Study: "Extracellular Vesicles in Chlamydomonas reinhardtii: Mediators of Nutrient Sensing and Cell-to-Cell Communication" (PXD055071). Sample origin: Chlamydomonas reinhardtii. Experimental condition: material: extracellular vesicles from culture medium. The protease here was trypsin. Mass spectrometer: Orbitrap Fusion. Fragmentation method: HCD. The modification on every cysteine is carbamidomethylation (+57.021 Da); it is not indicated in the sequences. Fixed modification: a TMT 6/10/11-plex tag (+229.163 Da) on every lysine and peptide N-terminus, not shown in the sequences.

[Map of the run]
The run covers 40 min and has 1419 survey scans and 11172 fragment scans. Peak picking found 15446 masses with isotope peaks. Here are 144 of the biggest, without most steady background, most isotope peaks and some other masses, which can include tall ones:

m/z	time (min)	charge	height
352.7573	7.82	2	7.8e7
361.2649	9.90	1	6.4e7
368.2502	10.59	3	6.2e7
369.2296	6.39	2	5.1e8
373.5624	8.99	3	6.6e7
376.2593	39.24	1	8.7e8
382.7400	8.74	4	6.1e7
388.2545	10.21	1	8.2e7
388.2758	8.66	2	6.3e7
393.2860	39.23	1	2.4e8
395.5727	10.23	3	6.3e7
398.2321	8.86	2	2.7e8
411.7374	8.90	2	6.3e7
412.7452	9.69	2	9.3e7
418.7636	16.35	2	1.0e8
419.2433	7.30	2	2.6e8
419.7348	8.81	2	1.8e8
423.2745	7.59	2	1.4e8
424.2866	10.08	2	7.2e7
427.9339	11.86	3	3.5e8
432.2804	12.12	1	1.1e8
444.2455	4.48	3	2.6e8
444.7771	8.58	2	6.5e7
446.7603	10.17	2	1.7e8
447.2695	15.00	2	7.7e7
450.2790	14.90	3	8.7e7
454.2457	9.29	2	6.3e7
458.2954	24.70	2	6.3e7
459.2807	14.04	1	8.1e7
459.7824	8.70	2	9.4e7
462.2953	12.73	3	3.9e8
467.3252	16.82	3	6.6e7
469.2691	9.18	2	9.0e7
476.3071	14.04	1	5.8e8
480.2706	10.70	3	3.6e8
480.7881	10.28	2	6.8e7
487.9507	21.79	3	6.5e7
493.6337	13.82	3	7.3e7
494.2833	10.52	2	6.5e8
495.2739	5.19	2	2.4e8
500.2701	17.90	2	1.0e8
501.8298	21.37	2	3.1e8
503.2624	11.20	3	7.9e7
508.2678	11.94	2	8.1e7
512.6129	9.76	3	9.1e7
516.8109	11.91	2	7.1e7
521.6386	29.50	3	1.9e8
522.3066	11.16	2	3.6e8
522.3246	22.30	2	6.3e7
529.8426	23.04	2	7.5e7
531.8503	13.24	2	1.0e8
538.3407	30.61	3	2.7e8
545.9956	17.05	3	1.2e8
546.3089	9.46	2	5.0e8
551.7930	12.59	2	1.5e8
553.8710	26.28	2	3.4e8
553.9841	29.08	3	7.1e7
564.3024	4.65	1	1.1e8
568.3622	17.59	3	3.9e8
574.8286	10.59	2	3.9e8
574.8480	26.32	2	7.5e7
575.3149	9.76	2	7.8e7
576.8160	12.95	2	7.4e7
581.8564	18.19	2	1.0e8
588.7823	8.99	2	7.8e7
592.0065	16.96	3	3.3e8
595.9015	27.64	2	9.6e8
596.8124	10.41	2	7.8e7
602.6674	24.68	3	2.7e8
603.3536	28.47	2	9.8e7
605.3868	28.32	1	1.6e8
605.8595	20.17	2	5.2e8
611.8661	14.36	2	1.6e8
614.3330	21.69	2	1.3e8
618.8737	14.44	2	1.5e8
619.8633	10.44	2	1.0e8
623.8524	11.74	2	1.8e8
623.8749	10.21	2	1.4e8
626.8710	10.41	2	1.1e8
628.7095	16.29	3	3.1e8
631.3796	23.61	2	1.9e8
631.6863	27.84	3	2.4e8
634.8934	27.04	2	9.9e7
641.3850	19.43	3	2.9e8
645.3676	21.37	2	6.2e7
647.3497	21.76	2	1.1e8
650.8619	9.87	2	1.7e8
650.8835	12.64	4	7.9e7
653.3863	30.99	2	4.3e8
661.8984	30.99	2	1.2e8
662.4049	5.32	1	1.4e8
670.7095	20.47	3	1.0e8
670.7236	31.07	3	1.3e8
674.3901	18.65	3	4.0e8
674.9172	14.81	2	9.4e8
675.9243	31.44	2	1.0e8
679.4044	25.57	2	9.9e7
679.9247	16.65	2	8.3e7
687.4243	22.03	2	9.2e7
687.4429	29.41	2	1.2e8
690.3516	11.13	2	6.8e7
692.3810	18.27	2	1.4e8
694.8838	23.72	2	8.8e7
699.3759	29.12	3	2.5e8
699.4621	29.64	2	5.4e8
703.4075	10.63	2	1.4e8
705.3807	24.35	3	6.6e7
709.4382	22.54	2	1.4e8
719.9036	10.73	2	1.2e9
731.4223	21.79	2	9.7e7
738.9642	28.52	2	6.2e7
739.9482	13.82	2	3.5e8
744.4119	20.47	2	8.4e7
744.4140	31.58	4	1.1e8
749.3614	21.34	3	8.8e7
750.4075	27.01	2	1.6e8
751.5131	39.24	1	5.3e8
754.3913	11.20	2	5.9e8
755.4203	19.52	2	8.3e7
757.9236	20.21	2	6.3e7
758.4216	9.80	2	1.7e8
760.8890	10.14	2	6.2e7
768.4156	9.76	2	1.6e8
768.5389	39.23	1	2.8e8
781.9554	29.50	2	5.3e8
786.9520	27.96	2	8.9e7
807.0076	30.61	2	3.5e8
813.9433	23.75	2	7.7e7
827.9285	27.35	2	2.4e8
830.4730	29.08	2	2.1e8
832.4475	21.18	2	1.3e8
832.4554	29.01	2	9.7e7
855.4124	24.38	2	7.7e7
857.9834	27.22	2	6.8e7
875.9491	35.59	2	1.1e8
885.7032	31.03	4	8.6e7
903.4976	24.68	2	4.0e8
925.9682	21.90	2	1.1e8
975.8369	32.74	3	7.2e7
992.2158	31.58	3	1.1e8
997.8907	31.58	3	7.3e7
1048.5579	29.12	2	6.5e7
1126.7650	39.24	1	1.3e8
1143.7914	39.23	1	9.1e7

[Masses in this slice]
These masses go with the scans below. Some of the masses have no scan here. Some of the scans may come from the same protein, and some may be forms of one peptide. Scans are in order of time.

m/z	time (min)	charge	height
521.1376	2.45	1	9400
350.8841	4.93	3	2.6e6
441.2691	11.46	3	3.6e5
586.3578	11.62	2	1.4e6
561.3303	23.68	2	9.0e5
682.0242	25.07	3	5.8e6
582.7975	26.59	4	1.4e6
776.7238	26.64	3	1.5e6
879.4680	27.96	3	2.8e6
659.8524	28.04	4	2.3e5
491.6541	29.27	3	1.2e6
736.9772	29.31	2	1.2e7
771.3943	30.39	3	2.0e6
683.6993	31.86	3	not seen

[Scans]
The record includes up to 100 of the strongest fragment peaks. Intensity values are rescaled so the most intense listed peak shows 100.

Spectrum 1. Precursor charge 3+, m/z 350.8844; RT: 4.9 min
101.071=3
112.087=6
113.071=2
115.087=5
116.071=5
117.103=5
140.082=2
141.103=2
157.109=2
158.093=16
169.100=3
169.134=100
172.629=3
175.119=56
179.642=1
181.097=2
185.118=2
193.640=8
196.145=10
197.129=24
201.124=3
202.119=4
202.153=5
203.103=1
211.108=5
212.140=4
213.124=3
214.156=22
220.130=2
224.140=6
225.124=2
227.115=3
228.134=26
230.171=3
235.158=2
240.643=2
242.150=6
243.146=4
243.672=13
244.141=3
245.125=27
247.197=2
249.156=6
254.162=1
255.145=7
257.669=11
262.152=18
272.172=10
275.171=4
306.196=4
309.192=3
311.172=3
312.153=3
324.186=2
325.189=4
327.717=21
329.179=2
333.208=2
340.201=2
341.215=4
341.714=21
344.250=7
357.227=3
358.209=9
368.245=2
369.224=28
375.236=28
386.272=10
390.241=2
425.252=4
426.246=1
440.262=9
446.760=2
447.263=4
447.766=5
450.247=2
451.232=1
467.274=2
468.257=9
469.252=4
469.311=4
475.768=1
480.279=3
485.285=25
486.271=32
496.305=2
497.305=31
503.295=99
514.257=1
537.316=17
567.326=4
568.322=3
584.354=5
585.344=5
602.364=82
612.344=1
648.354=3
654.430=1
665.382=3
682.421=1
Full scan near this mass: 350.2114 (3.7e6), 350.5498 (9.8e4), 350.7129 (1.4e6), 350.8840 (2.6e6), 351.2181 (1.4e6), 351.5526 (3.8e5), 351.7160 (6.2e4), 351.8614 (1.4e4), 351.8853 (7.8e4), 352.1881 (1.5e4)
Assigned peaks: 175.119: y1 +R; 272.172: y2 +P; 369.224: y3 +P; 185.118: y3(2+); 537.316: y5 +AP; 386.272: b1 +R; 193.640: b1(2+); 257.669: b2(2+) +Q; 682.421: b4 +AP; 341.714: b4(2+); 390.241: b5(2+) +P; 157.109: y1-H2O; 158.093: y1-NH3; 254.162: y2-H2O; 255.145: y2-NH3; 648.354: y6-NH3; 497.305: b2-NH3; 249.156: b2-NH3(2+); 654.430: a4; 101.071: imm. Q; 112.087: imm. R-NH3; 230.171: cleaved tag
Peptide call: RQAPPPR, 0.50 / RQPAPPR, 0.40
These differ by one swap of neighbours.
Protein: Uncharacterized protein (CHLRE_12g547651v5, A0A2K3D6F9), if the peptide is right

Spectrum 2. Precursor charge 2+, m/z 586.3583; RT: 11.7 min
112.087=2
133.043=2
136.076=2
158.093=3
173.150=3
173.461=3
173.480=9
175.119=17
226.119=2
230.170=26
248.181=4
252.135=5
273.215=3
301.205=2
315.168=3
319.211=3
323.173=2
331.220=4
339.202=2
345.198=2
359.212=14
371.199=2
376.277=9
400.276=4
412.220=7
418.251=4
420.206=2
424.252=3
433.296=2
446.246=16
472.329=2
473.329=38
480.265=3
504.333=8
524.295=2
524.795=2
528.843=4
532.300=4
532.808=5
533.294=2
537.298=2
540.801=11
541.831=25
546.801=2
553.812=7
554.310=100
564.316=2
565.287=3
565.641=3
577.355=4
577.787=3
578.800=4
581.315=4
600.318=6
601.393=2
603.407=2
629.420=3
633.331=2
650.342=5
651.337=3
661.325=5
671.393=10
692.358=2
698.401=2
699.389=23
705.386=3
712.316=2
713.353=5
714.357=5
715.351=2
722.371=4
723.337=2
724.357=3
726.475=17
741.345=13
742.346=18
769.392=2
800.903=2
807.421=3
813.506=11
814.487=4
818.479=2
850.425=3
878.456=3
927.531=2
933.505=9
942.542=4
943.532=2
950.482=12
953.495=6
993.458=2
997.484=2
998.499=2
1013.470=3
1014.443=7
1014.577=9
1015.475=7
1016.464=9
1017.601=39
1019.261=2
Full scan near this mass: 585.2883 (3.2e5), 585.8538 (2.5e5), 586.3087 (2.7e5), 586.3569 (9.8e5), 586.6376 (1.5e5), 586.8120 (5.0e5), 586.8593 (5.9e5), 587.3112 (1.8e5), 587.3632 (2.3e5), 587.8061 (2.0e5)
Assigned peaks: 376.277: y1 +K; 473.329: y2 +P; 629.420: y4 +GV; 726.475: y5 +P; 813.506: y6 +S; 359.212: b1 +E; 446.246: b2 +S; 600.318: b4 +PG; 699.389: b5 +V; 331.220: a1; 418.251: a2; 671.393: a5; 577.355: parent-H2O(2+); 230.170: cleaved tag
Peptide call: ESPGVPK, 0.98
Protein: Biotin carboxylase (CHLRE_08g359350v5, A0A2K3DGE7)

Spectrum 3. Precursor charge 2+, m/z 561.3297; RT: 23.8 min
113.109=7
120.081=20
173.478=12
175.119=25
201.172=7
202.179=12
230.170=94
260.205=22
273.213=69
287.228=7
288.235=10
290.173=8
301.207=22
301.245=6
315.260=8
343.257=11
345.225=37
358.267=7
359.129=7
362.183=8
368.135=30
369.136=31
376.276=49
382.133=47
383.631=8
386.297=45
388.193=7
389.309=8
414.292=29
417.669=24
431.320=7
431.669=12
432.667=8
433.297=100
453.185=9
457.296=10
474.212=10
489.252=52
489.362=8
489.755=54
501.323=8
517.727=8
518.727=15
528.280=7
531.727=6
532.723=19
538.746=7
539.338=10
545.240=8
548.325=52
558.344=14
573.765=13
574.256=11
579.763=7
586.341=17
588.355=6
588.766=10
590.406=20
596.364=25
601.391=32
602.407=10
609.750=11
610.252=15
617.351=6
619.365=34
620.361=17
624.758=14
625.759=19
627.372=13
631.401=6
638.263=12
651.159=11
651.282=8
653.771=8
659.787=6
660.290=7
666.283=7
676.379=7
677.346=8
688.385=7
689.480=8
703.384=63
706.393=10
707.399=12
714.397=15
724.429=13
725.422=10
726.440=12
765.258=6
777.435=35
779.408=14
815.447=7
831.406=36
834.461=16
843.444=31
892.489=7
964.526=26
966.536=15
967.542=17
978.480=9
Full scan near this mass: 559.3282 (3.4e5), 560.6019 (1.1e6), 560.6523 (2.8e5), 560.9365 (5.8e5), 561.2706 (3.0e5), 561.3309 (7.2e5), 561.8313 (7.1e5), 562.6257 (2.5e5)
Assigned peaks: 175.119: y1 +R; 345.225: y3 +GL; 779.408: y7; 343.257: b1 +L; 777.435: b5; 834.461: b6 +G; 315.260: a1; 120.081: imm. F; 230.170: cleaved tag
Peptide call: LFTADGLR, 0.30
Protein: Uncharacterized protein (CHLRE_06g255950v5, A0A2K3DMD4), if the peptide is right

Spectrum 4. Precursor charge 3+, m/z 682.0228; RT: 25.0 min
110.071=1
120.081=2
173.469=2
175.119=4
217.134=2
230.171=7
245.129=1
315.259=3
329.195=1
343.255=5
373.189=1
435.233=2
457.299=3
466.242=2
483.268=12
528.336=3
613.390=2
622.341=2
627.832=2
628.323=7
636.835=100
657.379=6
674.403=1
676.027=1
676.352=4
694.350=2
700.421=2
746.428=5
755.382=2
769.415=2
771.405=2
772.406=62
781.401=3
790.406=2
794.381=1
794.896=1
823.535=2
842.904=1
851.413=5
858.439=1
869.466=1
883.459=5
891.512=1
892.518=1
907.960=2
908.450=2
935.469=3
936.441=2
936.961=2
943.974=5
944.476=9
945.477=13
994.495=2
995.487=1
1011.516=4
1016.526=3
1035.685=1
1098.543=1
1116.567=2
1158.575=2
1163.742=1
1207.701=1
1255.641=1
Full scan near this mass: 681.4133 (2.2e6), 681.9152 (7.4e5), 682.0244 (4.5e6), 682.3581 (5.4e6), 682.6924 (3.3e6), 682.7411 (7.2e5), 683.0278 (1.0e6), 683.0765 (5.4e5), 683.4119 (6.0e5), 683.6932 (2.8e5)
Assigned peaks: 175.119: y1 +R; 329.195: y3 +PG; 483.268: y5 +PG; 636.835: y11(2+); 694.350: y12(2+) +D; 794.381: y14(2+) +AE; 851.413: y15(2+) +N; 343.255: b1 +I; 457.299: b2 +N; 528.336: b3 +A; 657.379: b4 +E; 772.406: b5 +D; 869.466: b6 +P; 1016.526: b7 +F; 781.401: b11(2+); 858.439: b13(2+) +PG; 935.469: b15(2+) +PG; 466.242: y5-NH3; 622.341: y6-NH3; 769.415: y7-NH3; 883.459: y8-NH3; 1011.516: y9-NH3; 1158.575: y10-NH3; 1255.641: y11-NH3; 628.323: y11-NH3(2+); 842.904: y15-NH3(2+); 755.382: b5-NH3; 315.259: a1; 676.027: parent-H2O(3+); 676.352: parent-NH3(3+); 217.134: int(PF-CO); 245.129: int(PF); 373.189: int(PFQ); 790.406: int(PFQNFR); 120.081: imm. F; 230.171: cleaved tag
Peptide call: INAEDPFQNFRPGPGR, 0.99
Protein: Biotin carboxylase (CHLRE_08g359350v5, A0A2K3DGE7)

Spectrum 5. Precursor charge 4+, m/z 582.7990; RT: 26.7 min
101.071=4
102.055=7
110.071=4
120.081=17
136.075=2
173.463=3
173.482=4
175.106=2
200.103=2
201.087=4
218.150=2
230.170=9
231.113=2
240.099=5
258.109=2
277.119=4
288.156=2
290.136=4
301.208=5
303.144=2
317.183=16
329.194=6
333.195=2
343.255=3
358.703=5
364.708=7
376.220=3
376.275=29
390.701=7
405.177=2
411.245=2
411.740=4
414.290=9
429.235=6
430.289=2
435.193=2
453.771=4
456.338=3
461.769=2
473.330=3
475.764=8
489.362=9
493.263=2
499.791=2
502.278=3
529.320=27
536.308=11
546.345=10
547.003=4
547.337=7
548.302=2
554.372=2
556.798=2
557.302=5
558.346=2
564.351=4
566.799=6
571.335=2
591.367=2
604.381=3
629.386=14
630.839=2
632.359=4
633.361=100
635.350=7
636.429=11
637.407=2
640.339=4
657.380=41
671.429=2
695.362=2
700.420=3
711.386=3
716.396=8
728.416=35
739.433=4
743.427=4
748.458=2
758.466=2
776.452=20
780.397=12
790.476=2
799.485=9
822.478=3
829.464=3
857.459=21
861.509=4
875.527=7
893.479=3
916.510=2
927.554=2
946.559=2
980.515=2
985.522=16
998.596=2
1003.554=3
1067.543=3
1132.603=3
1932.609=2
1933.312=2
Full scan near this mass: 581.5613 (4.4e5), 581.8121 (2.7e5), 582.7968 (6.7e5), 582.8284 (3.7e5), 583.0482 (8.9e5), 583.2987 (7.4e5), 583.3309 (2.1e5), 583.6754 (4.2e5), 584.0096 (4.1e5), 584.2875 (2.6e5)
Assigned peaks: 376.275: y1 +K; 536.308: y2 +C; 633.361: y3 +P; 317.183: y3(2+); 780.397: y4 +M[Oxidation]; 390.701: y4(2+); 893.479: y5 +I; 980.515: y6 +S; 1067.543: y7 +S; 301.208: b1 +A; 414.290: b2 +L; 529.320: b3 +D; 657.380: b4 +Q; 728.416: b5 +A; 857.459: b6 +E; 985.522: b7 +Q; 716.396: y4-CH4SO; 358.703: y4-CH4SO(2+); 916.510: y6-CH4SO; 711.386: b5-NH3; 629.386: a4; 700.420: a5; 829.464: a6; 566.799: parent-CH4SO(4+); 200.103: int(QA); 201.087: int(AE); 240.099: int(EQ-H2O); 258.109: int(EQ); 277.119: int(FE); 288.156: int(SSI); 405.177: int(EQF); 435.193: int(SSIM[Oxidation]); 101.071: imm. Q; 102.055: imm. E; 120.081: imm. F; 230.170: cleaved tag
Peptide call: ALDQAEQFESSIM[Oxidation]PCK, 0.99
Protein: adenylate kinase (CHLRE_01g029750v5, A0A2K3E6L7)

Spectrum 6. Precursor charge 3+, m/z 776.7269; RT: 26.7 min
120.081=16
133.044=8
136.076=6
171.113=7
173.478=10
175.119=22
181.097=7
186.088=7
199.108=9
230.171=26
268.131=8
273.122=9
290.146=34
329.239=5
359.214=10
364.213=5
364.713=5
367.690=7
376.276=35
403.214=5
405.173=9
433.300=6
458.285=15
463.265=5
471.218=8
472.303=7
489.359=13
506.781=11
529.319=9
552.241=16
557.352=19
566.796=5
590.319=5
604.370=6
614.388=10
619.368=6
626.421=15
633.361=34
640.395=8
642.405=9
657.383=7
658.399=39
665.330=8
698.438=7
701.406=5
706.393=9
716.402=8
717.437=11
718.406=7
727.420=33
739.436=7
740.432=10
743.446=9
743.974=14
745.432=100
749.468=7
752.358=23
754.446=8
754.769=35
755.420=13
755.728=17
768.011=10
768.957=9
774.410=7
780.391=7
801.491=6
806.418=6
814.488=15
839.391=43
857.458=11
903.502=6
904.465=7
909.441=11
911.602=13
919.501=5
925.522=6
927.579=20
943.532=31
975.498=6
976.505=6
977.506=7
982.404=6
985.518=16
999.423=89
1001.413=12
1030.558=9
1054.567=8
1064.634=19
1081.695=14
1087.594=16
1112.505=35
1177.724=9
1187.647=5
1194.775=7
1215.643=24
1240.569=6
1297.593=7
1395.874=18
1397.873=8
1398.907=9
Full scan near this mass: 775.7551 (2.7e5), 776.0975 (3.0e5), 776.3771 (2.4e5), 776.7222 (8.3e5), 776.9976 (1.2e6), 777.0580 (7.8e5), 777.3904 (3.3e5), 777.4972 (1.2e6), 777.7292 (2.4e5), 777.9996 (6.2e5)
Assigned peaks: 175.119: y1 +R; 290.146: y2 +D; 405.173: y3 +D; 552.241: y4 +F; 665.330: y5 +L; 752.358: y6 +S; 839.391: y7 +S; 999.423: y8 +C; 1112.505: y9 +I; 1240.569: y10 +Q; 1297.593: y11 +G; 329.239: b1 +V; 458.285: b2 +E; 557.352: b3 +V; 658.399: b4 +T; 745.432: b5 +S; 943.532: b7 +PT; 1030.558: b8 +S; 1087.594: b9 +G; 1215.643: b10 +Q; 273.122: y2-NH3; 982.404: y8-NH3; 640.395: b4-H2O; 727.420: b5-H2O; 925.522: b7-H2O; 717.437: a5; 1187.647: a10; 171.113: int(PT-CO); 181.097: int(PT-H2O); 186.088: int(GQ); 199.108: int(PT); 471.218: int(PTSGQ); 120.081: imm. F; 133.044: imm. C(cam); 230.171: cleaved tag
Peptide call: VEVTSPTSGQICSSLFDDR picked at isotope +1, 0.90
Protein: Chitinase (CHLRE_10g458350v5, A0A2K3DBP7)

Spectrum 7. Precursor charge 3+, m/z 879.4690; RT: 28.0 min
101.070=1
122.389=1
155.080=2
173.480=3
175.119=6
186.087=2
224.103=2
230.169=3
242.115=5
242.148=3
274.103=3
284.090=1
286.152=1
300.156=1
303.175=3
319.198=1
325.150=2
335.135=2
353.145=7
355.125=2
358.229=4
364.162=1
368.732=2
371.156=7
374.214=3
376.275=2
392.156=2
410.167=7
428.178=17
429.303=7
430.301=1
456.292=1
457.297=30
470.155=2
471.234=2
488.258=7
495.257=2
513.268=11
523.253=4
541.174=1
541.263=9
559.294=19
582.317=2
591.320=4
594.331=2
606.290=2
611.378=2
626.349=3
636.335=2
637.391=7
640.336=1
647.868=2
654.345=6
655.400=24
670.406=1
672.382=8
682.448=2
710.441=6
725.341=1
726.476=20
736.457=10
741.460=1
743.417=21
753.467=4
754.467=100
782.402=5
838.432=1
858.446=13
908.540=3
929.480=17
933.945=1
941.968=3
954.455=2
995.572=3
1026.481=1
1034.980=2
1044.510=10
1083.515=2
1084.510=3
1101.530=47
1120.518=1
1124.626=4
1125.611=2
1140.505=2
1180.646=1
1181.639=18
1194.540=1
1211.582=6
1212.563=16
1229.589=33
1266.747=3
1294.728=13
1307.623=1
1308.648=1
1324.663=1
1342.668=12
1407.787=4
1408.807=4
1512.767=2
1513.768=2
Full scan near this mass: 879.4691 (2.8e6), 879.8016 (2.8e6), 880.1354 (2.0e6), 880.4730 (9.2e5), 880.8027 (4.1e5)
Assigned peaks: 175.119: y1 +R; 303.175: y2 +Q; 374.214: y3 +A; 488.258: y4 +N; 559.294: y5 +A; 672.382: y6 +I; 743.417: y7 +A; 858.446: y8 +D; 929.480: y9 +A; 1044.510: y10 +D; 1101.530: y11 +G; 1229.589: y12 +Q; 1342.668: y13 +I; 1512.767: y15 +GL; 941.968: y19(2+); 358.229: b2 +AG; 457.297: b3 +V; 655.400: b5 +PT; 754.467: b6 +V; 908.540: b8 +PG; 995.572: b9 +S; 1124.626: b10 +E; 1181.639: b11 +G; 1294.728: b12 +L; 286.152: y2-NH3; 471.234: y4-NH3; 1083.515: y11-H2O; 1084.510: y11-NH3; 1211.582: y12-H2O; 1212.563: y12-NH3; 606.290: y12-H2O(2+); 1324.663: y13-H2O; 637.391: b5-H2O; 736.457: b6-H2O; 429.303: a3; 726.476: a6; 155.080: int(PG); 186.087: int(QG); 224.103: int(PGS-H2O); 242.115: int(PGS); 242.148: int(IQ); 274.103: int(GSE); 300.156: int(EGL); 371.156: int(PGSE); 428.178: int(PGSEG); 541.263: int(PGSEGL); 101.070: imm. Q; 230.169: cleaved tag; 1513.768: y15 M+1
Peptide call: AGVPTVPGSEGLIQGDADAIANAQR, 0.99
Protein: Biotin carboxylase (CHLRE_08g359350v5, A0A2K3DGE7)

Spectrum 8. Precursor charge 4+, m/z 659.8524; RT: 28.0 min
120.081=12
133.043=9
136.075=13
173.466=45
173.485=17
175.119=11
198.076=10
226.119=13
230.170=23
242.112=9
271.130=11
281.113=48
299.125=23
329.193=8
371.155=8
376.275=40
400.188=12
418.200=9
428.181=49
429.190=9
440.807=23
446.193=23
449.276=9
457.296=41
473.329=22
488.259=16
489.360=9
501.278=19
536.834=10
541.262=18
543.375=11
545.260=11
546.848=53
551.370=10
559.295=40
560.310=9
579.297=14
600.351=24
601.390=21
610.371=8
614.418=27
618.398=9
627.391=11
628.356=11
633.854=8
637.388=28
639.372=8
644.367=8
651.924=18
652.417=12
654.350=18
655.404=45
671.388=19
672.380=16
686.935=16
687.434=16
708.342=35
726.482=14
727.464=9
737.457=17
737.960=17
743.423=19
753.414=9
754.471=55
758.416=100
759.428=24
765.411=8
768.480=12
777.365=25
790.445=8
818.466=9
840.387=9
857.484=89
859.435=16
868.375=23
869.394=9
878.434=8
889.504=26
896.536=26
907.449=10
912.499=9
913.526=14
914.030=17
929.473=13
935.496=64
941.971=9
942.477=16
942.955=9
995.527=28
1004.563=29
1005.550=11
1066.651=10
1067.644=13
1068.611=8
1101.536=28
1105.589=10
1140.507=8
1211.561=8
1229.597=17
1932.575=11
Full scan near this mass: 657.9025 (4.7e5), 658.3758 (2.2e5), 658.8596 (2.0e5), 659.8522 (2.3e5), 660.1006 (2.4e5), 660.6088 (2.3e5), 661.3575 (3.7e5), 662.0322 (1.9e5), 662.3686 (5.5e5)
Same neutral mass as scan 7, in a different charge state and at about the same time. Shared peaks include that scan's y4, y5, y6, y7, y9, y11, y12 and y19(2+).
Assigned peaks: 175.119: y1 +R; 488.259: y4 +NAQ; 559.295: y5 +A; 672.380: y6 +I; 743.423: y7 +A; 929.473: y9 +AD; 1101.536: y11 +GD; 1229.597: y12 +Q; 941.971: y19(2+); 457.296: b3 +AGV; 655.404: b5 +PT; 754.471: b6 +V; 1211.561: y12-H2O; 637.388: b5-H2O; 230.170: cleaved tag; 942.477: y19(2+) M+1
Peptide call: AGVPTVPGSEGLIQGDADAIANAQR, 0.90
Protein: Biotin carboxylase (CHLRE_08g359350v5, A0A2K3DGE7)

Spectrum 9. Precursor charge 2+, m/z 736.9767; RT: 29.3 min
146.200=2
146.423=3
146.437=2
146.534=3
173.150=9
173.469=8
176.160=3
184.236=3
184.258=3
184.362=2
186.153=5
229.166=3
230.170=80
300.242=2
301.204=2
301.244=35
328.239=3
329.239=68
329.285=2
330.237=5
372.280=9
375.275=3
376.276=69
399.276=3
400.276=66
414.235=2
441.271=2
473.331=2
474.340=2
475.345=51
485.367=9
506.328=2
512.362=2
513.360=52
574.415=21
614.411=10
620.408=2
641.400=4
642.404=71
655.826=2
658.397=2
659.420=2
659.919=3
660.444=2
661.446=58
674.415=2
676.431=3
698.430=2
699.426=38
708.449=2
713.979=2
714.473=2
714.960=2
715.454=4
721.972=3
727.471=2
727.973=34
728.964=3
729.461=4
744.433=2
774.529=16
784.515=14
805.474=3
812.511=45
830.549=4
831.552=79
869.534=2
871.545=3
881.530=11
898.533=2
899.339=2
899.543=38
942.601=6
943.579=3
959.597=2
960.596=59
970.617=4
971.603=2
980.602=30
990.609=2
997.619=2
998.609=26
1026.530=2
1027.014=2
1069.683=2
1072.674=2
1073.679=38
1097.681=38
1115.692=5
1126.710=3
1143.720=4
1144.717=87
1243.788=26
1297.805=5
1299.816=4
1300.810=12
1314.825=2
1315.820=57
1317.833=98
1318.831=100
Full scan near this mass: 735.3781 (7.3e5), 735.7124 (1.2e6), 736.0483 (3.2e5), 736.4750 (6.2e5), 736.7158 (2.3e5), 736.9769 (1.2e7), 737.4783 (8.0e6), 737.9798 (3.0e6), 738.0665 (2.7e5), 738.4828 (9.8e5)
Assigned peaks: 376.276: y1 +K; 475.345: y2 +V; 574.415: y3 +V; 661.446: y4 +S; 774.529: y5 +L; 831.552: y6 +G; 960.596: y7 +E; 1073.679: y8 +L; 1144.717: y9 +A; 329.239: b1 +V; 400.276: b2 +A; 513.360: b3 +L; 642.404: b4 +E; 699.426: b5 +G; 812.511: b6 +L; 899.543: b7 +S; 998.609: b8 +V; 1097.681: b9 +V; 1126.710: y9-H2O; 881.530: b7-H2O; 980.602: b8-H2O; 301.244: a1; 372.280: a2; 485.367: a3; 614.411: a4; 784.515: a6; 871.545: a7; 970.617: a8; 1069.683: a9; 727.973: parent-H2O(2+); 230.170: cleaved tag
Peptide call: VALEGLSVVK, 0.99
Protein: adenylate kinase (CHLRE_01g029750v5, A0A2K3E6L7)

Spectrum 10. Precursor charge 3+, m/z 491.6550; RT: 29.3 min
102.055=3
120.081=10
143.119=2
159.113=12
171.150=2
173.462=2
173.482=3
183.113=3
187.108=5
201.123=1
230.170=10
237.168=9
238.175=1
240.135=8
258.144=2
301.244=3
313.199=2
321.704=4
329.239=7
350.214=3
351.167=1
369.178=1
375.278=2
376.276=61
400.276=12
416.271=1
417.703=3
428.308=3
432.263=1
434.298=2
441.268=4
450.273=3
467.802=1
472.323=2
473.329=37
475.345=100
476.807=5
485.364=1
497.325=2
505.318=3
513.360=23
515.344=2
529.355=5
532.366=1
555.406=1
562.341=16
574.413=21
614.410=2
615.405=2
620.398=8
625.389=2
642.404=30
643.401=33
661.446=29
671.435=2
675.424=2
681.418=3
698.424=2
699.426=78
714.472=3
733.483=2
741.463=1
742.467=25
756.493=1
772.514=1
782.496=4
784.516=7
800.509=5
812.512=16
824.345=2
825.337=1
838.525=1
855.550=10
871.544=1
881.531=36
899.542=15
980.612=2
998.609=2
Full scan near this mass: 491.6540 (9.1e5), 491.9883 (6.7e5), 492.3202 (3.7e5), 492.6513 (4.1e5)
Same neutral mass as scan 9, at another charge and at about the same time. Shared peaks include that scan's b5, b6, b7, b8, y1, y2, y3 and y4.
Assigned peaks: 376.276: y1 +K; 475.345: y2 +V; 238.175: y2(2+); 574.413: y3 +V; 661.446: y4 +S; 329.239: b1 +V; 400.276: b2 +A; 513.360: b3 +L; 642.404: b4 +E; 699.426: b5 +G; 812.512: b6 +L; 899.542: b7 +S; 998.609: b8 +V; 681.418: b5-H2O; 881.531: b7-H2O; 301.244: a1; 485.364: a3; 614.410: a4; 671.435: a5; 784.516: a6; 871.544: a7; 159.113: int(SV-CO); 183.113: int(LS-H2O); 187.108: int(SV); 201.123: int(LS); 240.135: int(GLS-H2O); 258.144: int(GLS); 102.055: imm. E; 230.170: cleaved tag
Peptide call: VALEGLSVVK, 0.99
Protein: adenylate kinase (CHLRE_01g029750v5, A0A2K3E6L7)

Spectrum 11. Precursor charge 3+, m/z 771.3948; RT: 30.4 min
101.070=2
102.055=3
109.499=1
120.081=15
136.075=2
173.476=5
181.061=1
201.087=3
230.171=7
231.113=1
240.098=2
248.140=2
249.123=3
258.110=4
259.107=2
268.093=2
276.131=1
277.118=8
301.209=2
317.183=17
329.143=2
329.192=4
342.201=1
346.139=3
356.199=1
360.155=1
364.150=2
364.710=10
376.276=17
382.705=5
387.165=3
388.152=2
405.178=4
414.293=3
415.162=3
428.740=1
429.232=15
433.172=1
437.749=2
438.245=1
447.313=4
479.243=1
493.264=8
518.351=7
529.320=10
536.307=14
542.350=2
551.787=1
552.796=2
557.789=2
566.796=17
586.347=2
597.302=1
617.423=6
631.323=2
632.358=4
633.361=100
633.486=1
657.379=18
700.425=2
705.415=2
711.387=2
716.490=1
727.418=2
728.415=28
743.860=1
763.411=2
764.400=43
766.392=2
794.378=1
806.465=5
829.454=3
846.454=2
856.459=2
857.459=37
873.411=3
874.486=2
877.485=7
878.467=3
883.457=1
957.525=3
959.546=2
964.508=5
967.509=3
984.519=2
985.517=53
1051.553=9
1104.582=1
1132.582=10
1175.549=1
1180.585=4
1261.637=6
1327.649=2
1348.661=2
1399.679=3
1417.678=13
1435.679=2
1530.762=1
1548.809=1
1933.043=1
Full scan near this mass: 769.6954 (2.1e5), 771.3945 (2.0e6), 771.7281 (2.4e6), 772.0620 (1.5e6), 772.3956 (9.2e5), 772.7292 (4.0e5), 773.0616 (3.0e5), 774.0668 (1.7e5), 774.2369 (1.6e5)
Compared with scan 5, the neutral mass is about 16.00 Da lighter. Recurring here: that scan's b4, b5, b6, b7, y1, y2, y3 and y3(2+). Shifted by that mass, divided by the ion's charge: scan 5's y4 to 764.400, y4(2+) to 382.705, y5 to 877.485, y6 to 964.508, y7 to 1051.553.
Assigned peaks: 376.276: y1 +K; 536.307: y2 +C; 633.361: y3 +P; 317.183: y3(2+); 764.400: y4 +M; 382.705: y4(2+); 877.485: y5 +I; 964.508: y6 +S; 1051.553: y7 +S; 1180.585: y8 +E; 1327.649: y9 +F; 301.209: b1 +A; 414.293: b2 +L; 529.320: b3 +D; 657.379: b4 +Q; 728.415: b5 +A; 857.459: b6 +E; 985.517: b7 +Q; 1132.582: b8 +F; 1261.637: b9 +E; 1348.661: b10 +S; 1435.679: b11 +S; 711.387: b5-NH3; 967.509: b7-H2O; 1417.678: b11-H2O; 1530.762: b12-H2O; 700.425: a5; 957.525: a7; 201.087: int(AE); 240.098: int(EQ-H2O); 249.123: int(FE-CO); 258.110: int(EQ); 259.107: int(FE-H2O); 277.118: int(FE); 329.143: int(QAE); 346.139: int(FES-H2O); 364.150: int(FES); 387.165: int(EQF-H2O); 405.178: int(EQF); 101.070: imm. Q; 102.055: imm. E; 120.081: imm. F; 230.171: cleaved tag
Peptide call: ALDQAEQFESSIMPCK, 0.99
Protein: adenylate kinase (CHLRE_01g029750v5, A0A2K3E6L7)

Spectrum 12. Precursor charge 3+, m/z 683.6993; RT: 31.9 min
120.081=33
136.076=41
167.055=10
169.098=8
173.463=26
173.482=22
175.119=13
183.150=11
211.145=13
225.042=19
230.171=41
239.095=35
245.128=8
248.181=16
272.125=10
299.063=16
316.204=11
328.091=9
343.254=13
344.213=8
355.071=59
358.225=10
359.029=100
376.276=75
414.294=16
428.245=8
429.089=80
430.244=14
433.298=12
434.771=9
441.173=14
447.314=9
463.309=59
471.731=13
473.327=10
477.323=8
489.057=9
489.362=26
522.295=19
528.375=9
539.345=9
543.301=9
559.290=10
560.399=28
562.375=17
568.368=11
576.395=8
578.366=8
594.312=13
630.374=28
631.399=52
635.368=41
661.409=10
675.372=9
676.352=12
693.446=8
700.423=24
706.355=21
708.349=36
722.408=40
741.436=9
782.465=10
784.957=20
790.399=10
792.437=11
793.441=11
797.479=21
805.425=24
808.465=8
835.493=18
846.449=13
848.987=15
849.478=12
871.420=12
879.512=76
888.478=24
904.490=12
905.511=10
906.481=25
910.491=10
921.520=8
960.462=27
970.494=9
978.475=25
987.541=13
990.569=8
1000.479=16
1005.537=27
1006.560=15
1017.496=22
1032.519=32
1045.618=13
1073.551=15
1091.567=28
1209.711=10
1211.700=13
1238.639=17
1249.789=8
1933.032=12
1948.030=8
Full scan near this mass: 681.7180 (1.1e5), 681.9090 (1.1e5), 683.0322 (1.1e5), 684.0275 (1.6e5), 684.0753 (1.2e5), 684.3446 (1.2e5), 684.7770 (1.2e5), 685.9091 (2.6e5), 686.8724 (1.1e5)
Assigned peaks: 175.119: y1 +R; 430.244: y4 +PAS; 559.290: y5 +E; 706.355: y6 +F; 805.425: y7 +V; 904.490: y8 +V; 343.254: b1 +I; 414.294: b2 +A; 568.368: b4 +PG; 846.449: b6 +YD; 1032.519: b8 +AD; 245.128: y2-NH3; 120.081: imm. F; 136.076: imm. Y; 230.171: cleaved tag
Peptide call: IAPGYDADLVVFEPASR, 0.90
Protein: allantoinase (CHLRE_13g592050v5, A8IWA3)

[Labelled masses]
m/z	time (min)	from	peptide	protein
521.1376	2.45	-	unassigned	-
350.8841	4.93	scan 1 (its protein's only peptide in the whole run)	RQAPPPR (uncertain)	Uncharacterized protein (A0A2K3D6F9), if the peptide is right (rests on one peptide)
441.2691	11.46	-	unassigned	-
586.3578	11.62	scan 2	ESPGVPK	Biotin carboxylase (A0A2K3DGE7)
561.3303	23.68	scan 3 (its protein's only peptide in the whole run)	LFTADGLR (only a guess)	Uncharacterized protein (A0A2K3DMD4), if the peptide is right (rests on one peptide)
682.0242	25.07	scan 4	INAEDPFQNFRPGPGR	Biotin carboxylase (A0A2K3DGE7)
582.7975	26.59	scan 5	ALDQAEQFESSIM[Oxidation]PCK	adenylate kinase (A0A2K3E6L7)
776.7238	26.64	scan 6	VEVTSPTSGQICSSLFDDR picked at isotope +1	Chitinase (A0A2K3DBP7)
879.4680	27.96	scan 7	AGVPTVPGSEGLIQGDADAIANAQR	Biotin carboxylase (A0A2K3DGE7)
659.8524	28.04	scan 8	AGVPTVPGSEGLIQGDADAIANAQR	Biotin carboxylase (A0A2K3DGE7)
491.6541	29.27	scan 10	VALEGLSVVK	adenylate kinase (A0A2K3E6L7)
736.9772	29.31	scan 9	VALEGLSVVK	adenylate kinase (A0A2K3E6L7)
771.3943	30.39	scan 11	ALDQAEQFESSIMPCK	adenylate kinase (A0A2K3E6L7)
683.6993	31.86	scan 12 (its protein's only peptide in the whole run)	IAPGYDADLVVFEPASR	allantoinase (A8IWA3) (rests on one peptide)

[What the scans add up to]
- Scans 2, 4, 7 and 8: 3 peptides of Biotin carboxylase (CHLRE_08g359350v5, A0A2K3DGE7). These scans cover residues 168-192, 380-395 and 491-497 of its 515 residues.
- Scans 5, 9, 10 and 11: 2 peptides of adenylate kinase (CHLRE_01g029750v5, A0A2K3E6L7). These scans cover residues 588-603 and 1737-1746 of its 1747 residues.